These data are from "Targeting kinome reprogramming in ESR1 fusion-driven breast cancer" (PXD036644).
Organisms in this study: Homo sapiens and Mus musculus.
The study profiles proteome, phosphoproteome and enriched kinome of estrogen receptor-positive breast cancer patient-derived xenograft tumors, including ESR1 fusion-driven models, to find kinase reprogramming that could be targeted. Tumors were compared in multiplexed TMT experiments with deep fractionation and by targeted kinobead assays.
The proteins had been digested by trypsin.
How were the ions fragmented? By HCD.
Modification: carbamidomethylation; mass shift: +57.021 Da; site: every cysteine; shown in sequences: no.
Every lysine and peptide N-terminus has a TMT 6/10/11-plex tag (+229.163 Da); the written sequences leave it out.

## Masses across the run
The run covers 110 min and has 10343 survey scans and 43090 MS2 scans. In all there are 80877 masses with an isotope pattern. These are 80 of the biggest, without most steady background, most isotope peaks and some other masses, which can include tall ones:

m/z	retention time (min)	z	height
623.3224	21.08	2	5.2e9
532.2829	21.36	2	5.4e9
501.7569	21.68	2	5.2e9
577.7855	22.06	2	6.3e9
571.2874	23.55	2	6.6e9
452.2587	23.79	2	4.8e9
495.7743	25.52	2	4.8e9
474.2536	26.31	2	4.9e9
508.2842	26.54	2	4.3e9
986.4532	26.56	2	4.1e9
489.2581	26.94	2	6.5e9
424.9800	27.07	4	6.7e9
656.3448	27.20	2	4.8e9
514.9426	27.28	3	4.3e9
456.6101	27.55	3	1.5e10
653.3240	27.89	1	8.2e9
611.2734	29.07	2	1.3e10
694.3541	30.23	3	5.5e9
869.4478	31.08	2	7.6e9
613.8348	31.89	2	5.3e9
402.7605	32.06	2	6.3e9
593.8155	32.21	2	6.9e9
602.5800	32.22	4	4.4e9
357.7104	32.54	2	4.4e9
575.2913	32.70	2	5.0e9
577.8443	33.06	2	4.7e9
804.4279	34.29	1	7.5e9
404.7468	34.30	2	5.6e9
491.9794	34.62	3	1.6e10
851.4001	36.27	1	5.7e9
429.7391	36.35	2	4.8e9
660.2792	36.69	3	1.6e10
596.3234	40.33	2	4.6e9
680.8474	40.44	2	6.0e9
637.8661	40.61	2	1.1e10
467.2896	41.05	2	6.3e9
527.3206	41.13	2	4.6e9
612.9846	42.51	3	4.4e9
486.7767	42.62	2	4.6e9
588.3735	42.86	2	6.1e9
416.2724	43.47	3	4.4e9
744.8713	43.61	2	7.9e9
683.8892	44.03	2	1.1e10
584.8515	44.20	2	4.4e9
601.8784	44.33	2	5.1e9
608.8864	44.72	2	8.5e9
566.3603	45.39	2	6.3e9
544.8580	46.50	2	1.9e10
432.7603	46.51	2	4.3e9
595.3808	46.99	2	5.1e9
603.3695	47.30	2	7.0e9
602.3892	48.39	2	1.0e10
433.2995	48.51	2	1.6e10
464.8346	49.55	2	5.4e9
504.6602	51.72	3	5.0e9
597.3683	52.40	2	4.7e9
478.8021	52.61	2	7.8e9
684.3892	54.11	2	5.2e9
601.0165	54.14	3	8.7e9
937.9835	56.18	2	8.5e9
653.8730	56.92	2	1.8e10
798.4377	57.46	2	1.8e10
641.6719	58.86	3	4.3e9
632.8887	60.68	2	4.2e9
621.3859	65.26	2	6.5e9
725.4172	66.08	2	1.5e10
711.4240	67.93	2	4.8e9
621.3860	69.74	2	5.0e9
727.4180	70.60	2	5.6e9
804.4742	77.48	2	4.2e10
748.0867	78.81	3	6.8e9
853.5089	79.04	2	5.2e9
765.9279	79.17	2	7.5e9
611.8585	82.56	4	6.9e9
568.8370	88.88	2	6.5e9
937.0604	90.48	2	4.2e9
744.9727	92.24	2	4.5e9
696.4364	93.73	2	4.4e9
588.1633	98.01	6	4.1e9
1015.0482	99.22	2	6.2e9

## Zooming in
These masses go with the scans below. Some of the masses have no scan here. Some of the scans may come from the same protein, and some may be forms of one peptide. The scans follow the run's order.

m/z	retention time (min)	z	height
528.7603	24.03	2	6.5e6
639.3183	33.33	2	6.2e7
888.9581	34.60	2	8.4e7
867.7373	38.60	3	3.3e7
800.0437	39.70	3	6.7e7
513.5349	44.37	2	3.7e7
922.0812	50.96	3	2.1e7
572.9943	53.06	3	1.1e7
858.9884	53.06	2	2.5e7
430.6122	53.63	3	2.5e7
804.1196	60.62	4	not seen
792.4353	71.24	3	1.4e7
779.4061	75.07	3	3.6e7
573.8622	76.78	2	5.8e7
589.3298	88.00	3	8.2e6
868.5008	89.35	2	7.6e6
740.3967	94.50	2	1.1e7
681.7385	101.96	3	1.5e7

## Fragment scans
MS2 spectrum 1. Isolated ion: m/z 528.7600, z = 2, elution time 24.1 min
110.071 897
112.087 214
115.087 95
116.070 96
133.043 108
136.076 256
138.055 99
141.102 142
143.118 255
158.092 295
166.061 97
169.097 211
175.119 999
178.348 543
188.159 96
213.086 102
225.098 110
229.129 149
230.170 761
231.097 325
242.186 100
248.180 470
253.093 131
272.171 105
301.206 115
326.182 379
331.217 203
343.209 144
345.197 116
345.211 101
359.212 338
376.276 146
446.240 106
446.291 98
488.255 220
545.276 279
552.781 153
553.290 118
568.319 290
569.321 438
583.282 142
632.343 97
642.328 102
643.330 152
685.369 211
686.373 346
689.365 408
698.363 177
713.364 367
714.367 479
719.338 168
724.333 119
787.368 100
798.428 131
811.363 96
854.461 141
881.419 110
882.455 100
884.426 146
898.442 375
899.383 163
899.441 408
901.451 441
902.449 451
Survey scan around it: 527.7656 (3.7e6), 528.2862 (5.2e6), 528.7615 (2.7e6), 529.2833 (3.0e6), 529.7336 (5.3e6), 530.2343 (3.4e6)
Peptide matches:
  DSYESAR	strong
Fragment annotation:
- 175.12: y1
- 345.20: b1
- 724.33: b4
- 811.36: b5
- 158.09: y1-17
- 229.13: y2-17
- 112.09: immonium R-17
- 136.08: immonium Y
- 230.17: whole tag

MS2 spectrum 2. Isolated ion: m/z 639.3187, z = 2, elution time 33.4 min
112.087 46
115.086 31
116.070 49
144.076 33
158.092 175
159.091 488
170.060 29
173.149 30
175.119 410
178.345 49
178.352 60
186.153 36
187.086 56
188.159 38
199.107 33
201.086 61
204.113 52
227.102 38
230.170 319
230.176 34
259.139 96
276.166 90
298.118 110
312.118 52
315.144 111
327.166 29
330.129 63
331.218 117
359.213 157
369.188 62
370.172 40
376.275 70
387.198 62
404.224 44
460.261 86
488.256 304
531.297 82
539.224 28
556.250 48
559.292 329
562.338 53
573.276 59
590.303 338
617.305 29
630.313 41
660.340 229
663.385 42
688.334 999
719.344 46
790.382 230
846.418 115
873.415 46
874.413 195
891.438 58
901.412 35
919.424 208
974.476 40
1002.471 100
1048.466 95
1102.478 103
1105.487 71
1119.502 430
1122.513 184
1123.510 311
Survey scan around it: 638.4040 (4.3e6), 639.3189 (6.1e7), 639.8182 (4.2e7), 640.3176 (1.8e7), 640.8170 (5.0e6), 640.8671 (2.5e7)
Peptide matches:
  EEAEWQTR	very strong
Fragment annotation:
- 175.12: y1
- 276.17: y2
- 404.22: y3
- 590.30: y4
- 719.34: y5
- 790.38: y6
- 919.42: y7
- 359.21: b1
- 488.26: b2
- 559.29: b3
- 688.33: b4
- 874.41: b5
- 1002.47: b6
- 158.09: y1-17
- 259.14: y2-17
- 387.20: y3-17
- 573.28: y4-17
- 901.41: y7-18
- 331.22: a1
- 460.26: a2
- 531.30: a3
- 660.34: a4
- 846.42: a5
- 974.48: a6
- 630.31: parent-18(2+)
- 201.09: int EA
- 312.12: int EAE-18
- 315.14: int WQ
- 330.13: int EAE
- 112.09: immonium R-17
- 159.09: immonium W
- 230.17: whole tag

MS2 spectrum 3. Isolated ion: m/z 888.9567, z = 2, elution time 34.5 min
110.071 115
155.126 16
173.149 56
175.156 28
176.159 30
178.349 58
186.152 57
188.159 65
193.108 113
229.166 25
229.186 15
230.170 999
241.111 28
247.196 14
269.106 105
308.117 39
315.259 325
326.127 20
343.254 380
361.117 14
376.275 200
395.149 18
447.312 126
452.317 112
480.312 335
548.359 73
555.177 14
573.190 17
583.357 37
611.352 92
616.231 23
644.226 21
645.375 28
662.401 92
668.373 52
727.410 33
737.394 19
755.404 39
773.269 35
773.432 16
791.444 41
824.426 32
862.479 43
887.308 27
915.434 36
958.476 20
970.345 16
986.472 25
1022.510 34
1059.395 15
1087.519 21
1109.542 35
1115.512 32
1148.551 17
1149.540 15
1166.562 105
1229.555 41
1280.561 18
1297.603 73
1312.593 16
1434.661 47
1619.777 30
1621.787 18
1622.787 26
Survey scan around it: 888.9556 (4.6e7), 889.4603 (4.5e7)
Peptide matches:
  IHMGSCAENTAK	very strong
Fragment annotation:
- 376.28: y1
- 447.31: y2
- 548.36: y3
- 662.40: y4
- 791.44: y5
- 862.48: y6
- 1022.51: y7
- 1109.54: y8
- 1166.56: y9
- 1297.60: y10
- 1434.66: y11
- 343.25: b1
- 480.31: b2
- 611.35: b3
- 668.37: b4
- 755.40: b5
- 915.43: b6
- 986.47: b7
- 1115.51: b8
- 1229.56: b9
- 645.38: y4-17
- 773.43: y5-18
- 1148.55: y9-18
- 1149.54: y9-17
- 737.39: b5-18
- 1312.59: b10-18
- 315.26: a1
- 452.32: a2
- 583.36: a3
- 727.41: a5
- 958.48: a7
- 1087.52: a8
- 241.11: int HM-28
- 269.11: int HM
- 326.13: int HMG
- 361.12: int CAE
- 110.07: immonium H
- 230.17: whole tag

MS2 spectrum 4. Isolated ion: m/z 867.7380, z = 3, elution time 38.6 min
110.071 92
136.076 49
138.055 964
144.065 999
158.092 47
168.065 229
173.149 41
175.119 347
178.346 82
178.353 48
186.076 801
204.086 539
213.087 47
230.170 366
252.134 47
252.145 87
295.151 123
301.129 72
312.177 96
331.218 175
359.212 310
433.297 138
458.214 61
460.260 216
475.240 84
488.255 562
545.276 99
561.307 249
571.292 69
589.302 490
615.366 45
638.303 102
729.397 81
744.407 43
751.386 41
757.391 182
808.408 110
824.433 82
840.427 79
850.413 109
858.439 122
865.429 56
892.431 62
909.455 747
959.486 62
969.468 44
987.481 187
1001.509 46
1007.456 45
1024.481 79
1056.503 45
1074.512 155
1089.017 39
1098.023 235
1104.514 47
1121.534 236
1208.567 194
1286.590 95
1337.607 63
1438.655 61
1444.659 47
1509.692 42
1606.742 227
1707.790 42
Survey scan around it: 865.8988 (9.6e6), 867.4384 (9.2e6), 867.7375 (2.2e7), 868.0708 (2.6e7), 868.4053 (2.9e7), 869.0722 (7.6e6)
Peptide matches:
  EETPATESPDTGLYYHR with O-linked sugar of composition HexNAc2 (+406.159 Da); the site is not settled	strong
Fragment annotation:
- 175.12: y1
- 312.18: y2
- 475.24: y3
- 638.30: y4
- 751.39: y5
- 808.41: y6
- 909.46: y7
- 1024.48: y8
- 1121.53: y9
- 1208.57: y10
- 1337.61: y11
- 1438.66: y12
- 1509.69: y13
- 1606.74: y14
- 1707.79: y15
- 359.21: b1
- 488.26: b2
- 589.30: b3
- 757.39: b5
- 858.44: b6
- 987.48: b7
- 1074.51: b8
- 1286.59: b10
- 1444.66: b12
- 158.09: y1-17
- 295.15: y2-17
- 458.21: y3-17
- 892.43: y7-17
- 1007.46: y8-17
- 1104.51: y9-17
- 571.29: b3-18
- 840.43: b6-18
- 969.47: b7-18
- 1056.50: b8-18
- 331.22: a1
- 460.26: a2
- 561.31: a3
- 729.40: a5
- 959.49: a7
- 138.06: HexNAc fragment oxonium
- 144.07: HexNAc fragment oxonium
- 168.07: HexNAc-2H2O oxonium
- 186.08: HexNAc-H2O oxonium
- 204.09: HexNAc oxonium
- 1098.02: Y0(2+)
- 213.09: int PD
- 301.13: int YH
- 110.07: immonium H
- 136.08: immonium Y
- 230.17: whole tag

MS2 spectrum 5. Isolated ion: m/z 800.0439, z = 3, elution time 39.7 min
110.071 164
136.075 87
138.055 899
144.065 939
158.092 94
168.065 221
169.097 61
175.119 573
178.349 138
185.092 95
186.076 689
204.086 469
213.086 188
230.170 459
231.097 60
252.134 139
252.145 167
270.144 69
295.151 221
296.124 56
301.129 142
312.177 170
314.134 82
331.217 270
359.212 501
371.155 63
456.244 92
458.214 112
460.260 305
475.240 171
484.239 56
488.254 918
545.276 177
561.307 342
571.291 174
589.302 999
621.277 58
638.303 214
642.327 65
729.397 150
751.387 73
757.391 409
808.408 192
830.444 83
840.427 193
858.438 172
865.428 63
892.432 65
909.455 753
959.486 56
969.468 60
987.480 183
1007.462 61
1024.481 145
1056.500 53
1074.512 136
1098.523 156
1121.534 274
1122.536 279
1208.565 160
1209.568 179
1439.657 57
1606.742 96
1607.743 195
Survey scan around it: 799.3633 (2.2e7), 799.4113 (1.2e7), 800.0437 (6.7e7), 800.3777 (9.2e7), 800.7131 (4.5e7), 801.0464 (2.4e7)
Peptide matches: unassigned

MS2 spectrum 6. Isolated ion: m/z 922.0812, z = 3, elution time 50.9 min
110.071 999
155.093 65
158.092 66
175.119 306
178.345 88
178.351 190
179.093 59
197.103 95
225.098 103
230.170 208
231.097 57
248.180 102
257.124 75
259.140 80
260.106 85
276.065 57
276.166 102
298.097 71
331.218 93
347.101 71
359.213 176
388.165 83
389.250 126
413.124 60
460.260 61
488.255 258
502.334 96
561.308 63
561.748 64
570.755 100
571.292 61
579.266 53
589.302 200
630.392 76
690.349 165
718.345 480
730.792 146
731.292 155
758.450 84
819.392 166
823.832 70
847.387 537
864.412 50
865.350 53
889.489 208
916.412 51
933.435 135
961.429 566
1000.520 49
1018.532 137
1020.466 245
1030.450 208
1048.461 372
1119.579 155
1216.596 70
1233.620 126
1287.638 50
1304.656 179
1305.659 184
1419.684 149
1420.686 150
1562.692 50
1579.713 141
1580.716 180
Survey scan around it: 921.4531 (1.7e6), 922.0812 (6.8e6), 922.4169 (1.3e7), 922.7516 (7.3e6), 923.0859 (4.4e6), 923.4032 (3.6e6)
Peptide matches:
  EETEENSHCDANTEMQQILTR	very strong
Fragment annotation:
- 175.12: y1
- 276.17: y2
- 389.25: y3
- 502.33: y4
- 630.39: y5
- 758.45: y6
- 889.49: y7
- 1018.53: y8
- 1119.58: y9
- 1233.62: y10
- 1304.66: y11
- 1419.68: y12
- 1579.71: y13
- 359.21: b1
- 488.26: b2
- 589.30: b3
- 718.35: b4
- 847.39: b5
- 961.43: b6
- 1048.46: b7
- 730.79: b10(2+)
- 158.09: y1-17
- 259.14: y2-17
- 1000.52: y8-18
- 1216.60: y10-17
- 1287.64: y11-17
- 1562.69: y13-17
- 571.29: b3-18
- 1030.45: b7-18
- 865.35: b13-17(2+)
- 331.22: a1
- 460.26: a2
- 561.31: a3
- 690.35: a4
- 819.39: a5
- 933.44: a6
- 1020.47: a7
- 916.41: parent-17(3+)
- 197.10: int SH-28
- 225.10: int SH
- 231.10: int ET
- 257.12: int QQ
- 260.11: int MQ
- 276.07: int CD
- 298.10: int HC
- 347.10: int CDA
- 388.17: int MQQ
- 413.12: int HCD
- 110.07: immonium H
- 230.17: whole tag
- 731.29: b10(2+) 13C
- 1305.66: y11 13C
- 1420.69: y12 13C
- 1580.72: y13 13C

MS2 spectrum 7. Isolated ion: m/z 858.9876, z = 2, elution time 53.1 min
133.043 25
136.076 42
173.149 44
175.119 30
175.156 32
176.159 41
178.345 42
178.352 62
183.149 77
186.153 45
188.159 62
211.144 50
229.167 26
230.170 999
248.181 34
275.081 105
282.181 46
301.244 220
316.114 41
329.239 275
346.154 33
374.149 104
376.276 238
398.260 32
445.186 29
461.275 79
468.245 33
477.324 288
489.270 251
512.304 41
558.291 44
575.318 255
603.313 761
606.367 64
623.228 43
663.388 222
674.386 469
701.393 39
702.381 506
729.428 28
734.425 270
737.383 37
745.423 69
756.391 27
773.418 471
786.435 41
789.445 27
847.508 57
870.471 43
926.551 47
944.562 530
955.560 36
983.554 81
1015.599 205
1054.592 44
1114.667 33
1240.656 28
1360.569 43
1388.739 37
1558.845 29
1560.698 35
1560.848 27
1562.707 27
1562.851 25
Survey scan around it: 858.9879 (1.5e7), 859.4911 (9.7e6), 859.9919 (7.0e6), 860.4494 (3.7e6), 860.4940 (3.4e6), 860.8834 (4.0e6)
Peptide matches:
  VCNVAPIAGETK	very strong
Fragment annotation:
- 376.28: y1
- 477.32: y2
- 606.37: y3
- 663.39: y4
- 734.43: y5
- 847.51: y6
- 944.56: y7
- 1015.60: y8
- 1114.67: y9
- 1388.74: y11
- 329.24: b1
- 489.27: b2
- 603.31: b3
- 702.38: b4
- 773.42: b5
- 870.47: b6
- 983.55: b7
- 1054.59: b8
- 1240.66: b10
- 926.55: y7-18
- 756.39: b5-17
- 301.24: a1
- 461.28: a2
- 575.32: a3
- 674.39: a4
- 745.42: a5
- 955.56: a7
- 183.15: int PI-28
- 211.14: int PI
- 275.08: int CN
- 282.18: int API
- 374.15: int CNV
- 445.19: int CNVA
- 468.25: int PIAGE
- 133.04: immonium C(cam)
- 230.17: whole tag

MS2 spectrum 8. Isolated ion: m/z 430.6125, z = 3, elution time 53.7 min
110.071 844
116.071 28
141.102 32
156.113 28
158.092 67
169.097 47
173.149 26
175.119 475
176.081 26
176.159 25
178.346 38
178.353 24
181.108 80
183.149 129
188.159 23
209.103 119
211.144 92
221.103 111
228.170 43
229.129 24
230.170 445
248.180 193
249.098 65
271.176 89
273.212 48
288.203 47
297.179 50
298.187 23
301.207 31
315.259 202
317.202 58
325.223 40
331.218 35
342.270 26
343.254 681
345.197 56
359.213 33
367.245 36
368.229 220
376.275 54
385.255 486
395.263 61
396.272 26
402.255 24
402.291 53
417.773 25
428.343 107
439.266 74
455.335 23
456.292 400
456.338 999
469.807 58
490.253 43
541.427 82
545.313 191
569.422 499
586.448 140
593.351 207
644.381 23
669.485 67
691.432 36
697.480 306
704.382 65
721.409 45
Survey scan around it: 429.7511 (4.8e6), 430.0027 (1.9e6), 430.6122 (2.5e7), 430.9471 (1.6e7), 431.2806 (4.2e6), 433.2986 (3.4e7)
Peptide matches:
  LLLQHAPLR	very strong
Fragment annotation:
- 175.12: y1
- 288.20: y2
- 385.26: y3
- 456.29: y4
- 593.35: y5
- 297.18: y5(2+)
- 721.41: y6
- 343.25: b1
- 456.34: b2
- 569.42: b3
- 697.48: b4
- 417.77: b5(2+)
- 158.09: y1-17
- 271.18: y2-17
- 367.25: y3-18
- 368.23: y3-17
- 439.27: y4-17
- 704.38: y6-17
- 315.26: a1
- 428.34: a2
- 541.43: a3
- 669.49: a4
- 141.10: int AP-28
- 169.10: int AP
- 181.11: int HA-28
- 183.15: int PL-28
- 209.10: int HA
- 211.14: int PL
- 110.07: immonium H
- 230.17: whole tag

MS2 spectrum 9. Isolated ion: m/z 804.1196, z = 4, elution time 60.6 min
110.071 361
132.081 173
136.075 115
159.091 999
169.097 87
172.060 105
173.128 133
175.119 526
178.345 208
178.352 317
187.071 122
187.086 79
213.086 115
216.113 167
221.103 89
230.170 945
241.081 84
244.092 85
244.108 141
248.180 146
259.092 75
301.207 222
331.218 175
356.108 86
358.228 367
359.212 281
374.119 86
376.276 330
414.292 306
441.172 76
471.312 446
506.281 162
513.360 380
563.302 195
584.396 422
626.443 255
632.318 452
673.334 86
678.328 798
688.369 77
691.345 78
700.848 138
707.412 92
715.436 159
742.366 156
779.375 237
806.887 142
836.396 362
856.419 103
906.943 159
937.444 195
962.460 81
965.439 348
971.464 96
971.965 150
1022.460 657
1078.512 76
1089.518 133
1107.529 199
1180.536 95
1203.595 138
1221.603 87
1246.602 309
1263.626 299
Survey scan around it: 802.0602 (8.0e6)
Peptide matches:
  EFGDTGEGWETVEM[Oxidation]HPAYTEEELRR	very strong
Fragment annotation:
- 175.12: y1
- 331.22: y2
- 1263.63: y10
- 632.32: y10(2+)
- 700.85: y11(2+)
- 359.21: b1
- 506.28: b2
- 563.30: b3
- 678.33: b4
- 779.38: b5
- 836.40: b6
- 965.44: b7
- 1022.46: b8
- 1078.51: y8-17
- 1246.60: y10-17
- 1180.54: y19-18(2+)
- 937.44: a7
- 169.10: int PA
- 187.07: int GE
- 216.11: int GW-28
- 241.08: int EE-18
- 244.09: int GEG
- 244.11: int GW
- 259.09: int EE
- 110.07: immonium H
- 136.08: immonium Y
- 159.09: immonium W
- 230.17: whole tag

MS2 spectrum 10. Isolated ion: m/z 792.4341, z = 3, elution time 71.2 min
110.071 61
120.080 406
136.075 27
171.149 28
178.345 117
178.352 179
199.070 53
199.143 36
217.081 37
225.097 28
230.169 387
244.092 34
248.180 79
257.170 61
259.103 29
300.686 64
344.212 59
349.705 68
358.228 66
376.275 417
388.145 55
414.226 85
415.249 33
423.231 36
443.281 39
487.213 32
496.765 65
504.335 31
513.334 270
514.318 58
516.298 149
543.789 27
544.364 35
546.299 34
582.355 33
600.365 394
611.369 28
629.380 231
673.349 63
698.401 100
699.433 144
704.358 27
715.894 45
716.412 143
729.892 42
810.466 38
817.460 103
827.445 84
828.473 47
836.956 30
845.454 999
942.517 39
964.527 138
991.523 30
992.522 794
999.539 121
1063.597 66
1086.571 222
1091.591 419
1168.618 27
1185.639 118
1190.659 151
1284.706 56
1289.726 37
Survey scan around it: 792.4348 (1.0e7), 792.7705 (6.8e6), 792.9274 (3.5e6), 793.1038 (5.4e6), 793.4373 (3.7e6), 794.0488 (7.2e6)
Peptide matches:
  QGTLSEFVVVSGNEVSHK	very strong
Fragment annotation:
- 376.28: y1
- 513.33: y2
- 257.17: y2(2+)
- 600.37: y3
- 300.69: y3(2+)
- 699.43: y4
- 828.47: y5
- 942.52: y6
- 999.54: y7
- 1086.57: y8
- 543.79: y8(2+)
- 1185.64: y9
- 1284.71: y10
- 358.23: b1
- 415.25: b2
- 516.30: b3
- 629.38: b4
- 716.41: b5
- 845.45: b6
- 992.52: b7
- 1091.59: b8
- 1190.66: b9
- 1289.73: b10
- 582.36: y3-18
- 810.47: y5-18
- 1168.62: y9-17
- 611.37: b4-18
- 698.40: b5-18
- 827.45: b6-18
- 817.46: a6
- 964.53: a7
- 1063.60: a8
- 171.15: int VV-28
- 199.07: int SE-18
- 199.14: int VV
- 217.08: int SE
- 225.10: int SH
- 244.09: int NE
- 259.10: int SGN
- 388.15: int SGNE
- 110.07: immonium H
- 120.08: immonium F
- 230.17: whole tag

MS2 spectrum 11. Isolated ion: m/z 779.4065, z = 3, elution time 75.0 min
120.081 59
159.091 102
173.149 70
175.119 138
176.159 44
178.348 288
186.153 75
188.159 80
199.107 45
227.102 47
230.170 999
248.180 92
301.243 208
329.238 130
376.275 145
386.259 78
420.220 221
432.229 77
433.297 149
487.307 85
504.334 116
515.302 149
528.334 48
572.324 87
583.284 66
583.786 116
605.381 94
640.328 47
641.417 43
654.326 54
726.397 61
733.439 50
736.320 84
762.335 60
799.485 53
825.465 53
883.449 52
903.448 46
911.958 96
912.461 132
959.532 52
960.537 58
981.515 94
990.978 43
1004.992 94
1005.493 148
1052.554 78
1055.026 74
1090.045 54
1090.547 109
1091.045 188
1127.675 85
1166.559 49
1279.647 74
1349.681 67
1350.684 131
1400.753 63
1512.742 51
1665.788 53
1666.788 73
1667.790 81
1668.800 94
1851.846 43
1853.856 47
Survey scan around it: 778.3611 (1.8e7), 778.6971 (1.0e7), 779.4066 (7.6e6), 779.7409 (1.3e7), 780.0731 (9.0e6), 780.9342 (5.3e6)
Peptide matches:
  VGEGPGVCWLAPEQTAGK with a sodium ion in place of a proton (+21.982 Da); the site is not settled	strong
Fragment annotation:
- 376.28: y1
- 433.30: y2
- 504.33: y3
- 605.38: y4
- 733.44: y5
- 981.52: y7
- 1052.55: y8
- 329.24: b1
- 386.26: b2
- 515.30: b3
- 572.32: b4
- 726.40: b6
- 825.47: b7
- 301.24: a1
- 487.31: a3
- 159.09: immonium W
- 230.17: whole tag

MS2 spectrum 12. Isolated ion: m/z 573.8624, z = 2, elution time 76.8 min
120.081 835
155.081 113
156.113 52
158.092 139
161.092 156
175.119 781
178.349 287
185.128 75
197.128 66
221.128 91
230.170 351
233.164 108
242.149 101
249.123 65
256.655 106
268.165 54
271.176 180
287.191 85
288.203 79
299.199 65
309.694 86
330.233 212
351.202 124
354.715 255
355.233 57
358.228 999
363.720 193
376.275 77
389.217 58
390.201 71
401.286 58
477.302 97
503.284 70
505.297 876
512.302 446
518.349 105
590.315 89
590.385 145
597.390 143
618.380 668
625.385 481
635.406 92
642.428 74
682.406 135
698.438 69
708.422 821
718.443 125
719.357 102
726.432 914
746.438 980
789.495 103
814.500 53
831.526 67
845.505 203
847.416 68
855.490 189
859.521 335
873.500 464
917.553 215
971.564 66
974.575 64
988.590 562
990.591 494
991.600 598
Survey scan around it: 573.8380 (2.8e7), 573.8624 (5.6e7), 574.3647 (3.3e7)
Peptide matches:
  GAFIQLLR	very strong
Fragment annotation:
- 175.12: y1
- 288.20: y2
- 401.29: y3
- 642.43: y5
- 789.50: y6
- 287.19: b1
- 358.23: b2
- 505.30: b3
- 618.38: b4
- 746.44: b5
- 859.52: b6
- 158.09: y1-17
- 271.18: y2-17
- 330.23: a2
- 477.30: a3
- 590.39: a4
- 718.44: a5
- 831.53: a6
- 242.15: int IQ
- 355.23: int IQL
- 389.22: int FIQ
- 120.08: immonium F
- 230.17: whole tag

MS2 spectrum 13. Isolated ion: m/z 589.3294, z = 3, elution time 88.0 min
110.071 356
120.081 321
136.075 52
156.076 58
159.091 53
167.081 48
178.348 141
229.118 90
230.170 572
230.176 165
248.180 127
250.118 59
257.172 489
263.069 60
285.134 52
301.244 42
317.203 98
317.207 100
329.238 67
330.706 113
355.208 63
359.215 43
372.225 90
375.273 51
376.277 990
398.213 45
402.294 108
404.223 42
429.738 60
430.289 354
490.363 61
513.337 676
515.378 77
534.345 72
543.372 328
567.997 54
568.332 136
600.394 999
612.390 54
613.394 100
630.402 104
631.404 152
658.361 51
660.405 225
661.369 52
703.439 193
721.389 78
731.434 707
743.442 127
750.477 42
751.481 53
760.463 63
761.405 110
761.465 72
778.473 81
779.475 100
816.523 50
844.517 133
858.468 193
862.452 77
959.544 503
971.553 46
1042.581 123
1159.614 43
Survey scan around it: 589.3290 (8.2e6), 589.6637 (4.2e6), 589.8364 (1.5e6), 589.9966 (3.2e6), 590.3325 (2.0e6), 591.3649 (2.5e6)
Peptide matches:
  SIIGMIDM[Oxidation]FHK	very strong
Fragment annotation:
- 376.28: y1
- 513.34: y2
- 257.17: y2(2+)
- 660.41: y3
- 330.71: y3(2+)
- 404.22: y4(2+)
- 317.20: b1
- 430.29: b2
- 543.37: b3
- 600.39: b4
- 731.43: b5
- 844.52: b6
- 959.54: b7
- 743.44: y4-64
- 372.23: y4-64(2+)
- 858.47: y5-64
- 971.55: y6-64
- 1159.61: y8-64
- 1042.58: b8-64
- 402.29: a2
- 515.38: a3
- 703.44: a5
- 816.52: a6
- 568.00: parent-64(3+)
- 229.12: int ID
- 263.07: int DM[Oxidation]
- 285.13: int FH
- 110.07: immonium H
- 120.08: immonium F
- 230.17: whole tag

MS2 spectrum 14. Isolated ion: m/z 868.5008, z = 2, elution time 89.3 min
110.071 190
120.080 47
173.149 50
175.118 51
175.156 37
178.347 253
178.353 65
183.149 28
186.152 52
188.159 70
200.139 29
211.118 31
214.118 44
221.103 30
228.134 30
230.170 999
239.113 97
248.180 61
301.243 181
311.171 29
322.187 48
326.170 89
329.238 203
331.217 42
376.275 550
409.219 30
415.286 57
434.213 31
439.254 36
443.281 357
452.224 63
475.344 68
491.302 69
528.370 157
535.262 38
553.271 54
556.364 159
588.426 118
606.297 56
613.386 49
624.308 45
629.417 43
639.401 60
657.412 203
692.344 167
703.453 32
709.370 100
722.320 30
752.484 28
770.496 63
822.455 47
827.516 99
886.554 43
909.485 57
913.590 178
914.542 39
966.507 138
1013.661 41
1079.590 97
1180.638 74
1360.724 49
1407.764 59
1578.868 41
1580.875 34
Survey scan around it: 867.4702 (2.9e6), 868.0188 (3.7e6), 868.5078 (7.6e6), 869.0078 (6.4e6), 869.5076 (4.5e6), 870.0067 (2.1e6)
Peptide matches:
  VNLTLGSIW[Dioxidation]DK	strong
Fragment annotation:
- 376.28: y1
- 491.30: y2
- 709.37: y3
- 822.46: y4
- 909.49: y5
- 966.51: y6
- 1079.59: y7
- 1180.64: y8
- 1407.76: y10
- 329.24: b1
- 443.28: b2
- 556.36: b3
- 657.41: b4
- 770.50: b5
- 827.52: b6
- 914.54: b7
- 1360.72: b10
- 692.34: y3-17
- 639.40: b4-18
- 752.48: b5-18
- 301.24: a1
- 415.29: a2
- 528.37: a3
- 629.42: a4
- 886.55: a7
- 200.14: int NL-28
- 228.13: int NL
- 230.17: whole tag

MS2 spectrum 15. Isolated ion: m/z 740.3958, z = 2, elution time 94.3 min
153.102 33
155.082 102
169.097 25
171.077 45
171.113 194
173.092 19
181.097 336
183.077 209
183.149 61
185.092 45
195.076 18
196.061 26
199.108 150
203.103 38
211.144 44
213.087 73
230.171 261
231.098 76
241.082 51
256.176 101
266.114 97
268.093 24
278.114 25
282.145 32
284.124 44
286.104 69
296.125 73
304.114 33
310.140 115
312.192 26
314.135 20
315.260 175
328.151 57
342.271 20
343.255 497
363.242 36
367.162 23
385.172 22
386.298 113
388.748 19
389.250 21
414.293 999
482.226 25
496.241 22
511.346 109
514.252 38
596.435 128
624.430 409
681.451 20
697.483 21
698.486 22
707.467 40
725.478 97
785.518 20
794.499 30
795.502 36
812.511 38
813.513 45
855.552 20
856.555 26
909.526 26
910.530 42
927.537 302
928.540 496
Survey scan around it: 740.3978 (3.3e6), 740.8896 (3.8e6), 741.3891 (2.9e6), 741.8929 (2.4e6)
Peptide matches: no peptide assigned

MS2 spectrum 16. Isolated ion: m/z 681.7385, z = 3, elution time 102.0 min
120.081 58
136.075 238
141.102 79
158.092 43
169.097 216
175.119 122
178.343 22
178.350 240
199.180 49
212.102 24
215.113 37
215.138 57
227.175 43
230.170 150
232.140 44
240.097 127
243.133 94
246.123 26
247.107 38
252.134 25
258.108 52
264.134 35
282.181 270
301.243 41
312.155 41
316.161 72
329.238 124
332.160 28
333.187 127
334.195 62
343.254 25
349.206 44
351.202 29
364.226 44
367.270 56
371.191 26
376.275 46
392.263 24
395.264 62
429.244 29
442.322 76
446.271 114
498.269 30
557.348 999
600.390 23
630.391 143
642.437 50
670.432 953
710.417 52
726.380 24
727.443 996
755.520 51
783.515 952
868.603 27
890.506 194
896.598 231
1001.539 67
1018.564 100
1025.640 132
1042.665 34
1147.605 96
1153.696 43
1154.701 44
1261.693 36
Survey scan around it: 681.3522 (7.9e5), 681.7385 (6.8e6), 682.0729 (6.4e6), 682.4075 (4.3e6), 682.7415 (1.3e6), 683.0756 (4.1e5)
Peptide matches:
  VLDILLEQYPALITGR	very strong
Fragment annotation:
- 175.12: y1
- 232.14: y2
- 333.19: y3
- 446.27: y4
- 630.39: y6
- 727.44: y7
- 364.23: y7(2+)
- 890.51: y8
- 1018.56: y9
- 1147.61: y10
- 329.24: b1
- 442.32: b2
- 557.35: b3
- 670.43: b4
- 783.52: b5
- 896.60: b6
- 1025.64: b7
- 1153.70: b8
- 158.09: y1-17
- 215.11: y2-17
- 316.16: y3-17
- 429.24: y4-17
- 710.42: y7-17
- 1001.54: y9-17
- 301.24: a1
- 642.44: a4
- 755.52: a5
- 868.60: a6
- 141.10: int PA-28
- 169.10: int PA
- 199.18: int IL-28
- 215.14: int IT
- 227.18: int IL
- 240.10: int EQ-18
- 243.13: int LE
- 258.11: int EQ
- 282.18: int PAL
- 332.16: int YPA
- 371.19: int LEQ
- 395.26: int PALI
- 136.08: immonium Y
- 230.17: whole tag
- 1154.70: b8 13C

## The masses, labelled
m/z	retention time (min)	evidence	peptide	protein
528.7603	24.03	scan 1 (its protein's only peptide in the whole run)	DSYESAR	Lama3 (rests on one peptide)
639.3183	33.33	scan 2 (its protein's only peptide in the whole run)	EEAEWQTR	OSBPL2 (rests on one peptide)
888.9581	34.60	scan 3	IHMGSCAENTAK	ACAT1
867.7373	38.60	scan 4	EETPATESPDTGLYYHR, carrying O-linked sugar of composition HexNAc2 (+406.159 Da) at an undetermined site	NUCB1
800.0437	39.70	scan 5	unlabelled	-
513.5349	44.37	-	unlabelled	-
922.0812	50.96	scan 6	EETEENSHCDANTEMQQILTR	GNL2
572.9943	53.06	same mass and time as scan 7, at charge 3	VCNVAPIAGETK	GNL2
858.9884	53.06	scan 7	VCNVAPIAGETK	GNL2
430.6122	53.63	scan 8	LLLQHAPLR	TEX10
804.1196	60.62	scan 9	EFGDTGEGWETVEM[Oxidation]HPAYTEEELRR	NUCB1
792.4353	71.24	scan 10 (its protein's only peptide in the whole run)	QGTLSEFVVVSGNEVSHK	RTN4IP1 (rests on one peptide)
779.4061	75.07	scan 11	VGEGPGVCWLAPEQTAGK plus a sodium ion in place of a proton (+21.982 Da), site not determined	RNPEP
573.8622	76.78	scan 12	GAFIQLLR	GNL2
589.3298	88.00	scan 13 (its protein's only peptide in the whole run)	SIIGMIDM[Oxidation]FHK	S100A7A (or a close relative) (rests on one peptide)
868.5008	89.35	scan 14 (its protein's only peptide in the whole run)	VNLTLGSIW[Dioxidation]DK	GANAB (rests on one peptide)
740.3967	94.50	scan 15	unlabelled	-
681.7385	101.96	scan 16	VLDILLEQYPALITGR	TEX10

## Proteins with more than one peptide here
- Scans 4 and 9: 2 peptides of Nucleobindin-1 (NUCB1, Q02818, Homo sapiens). These scans cover residues 37-53 and 325-349 of its 461 residues.
- Scans 6, 7 and 12: 3 peptides of Nucleolar GTP-binding protein 2 (GNL2, Q13823, Homo sapiens). These scans cover residues 292-299, 335-346 and 508-528 of its 731 residues.
- Scans 8 and 16: 2 peptides of Testis-expressed protein 10 (TEX10, Q9NXF1, Homo sapiens). These scans cover residues 163-178 and 866-874 of its 929 residues.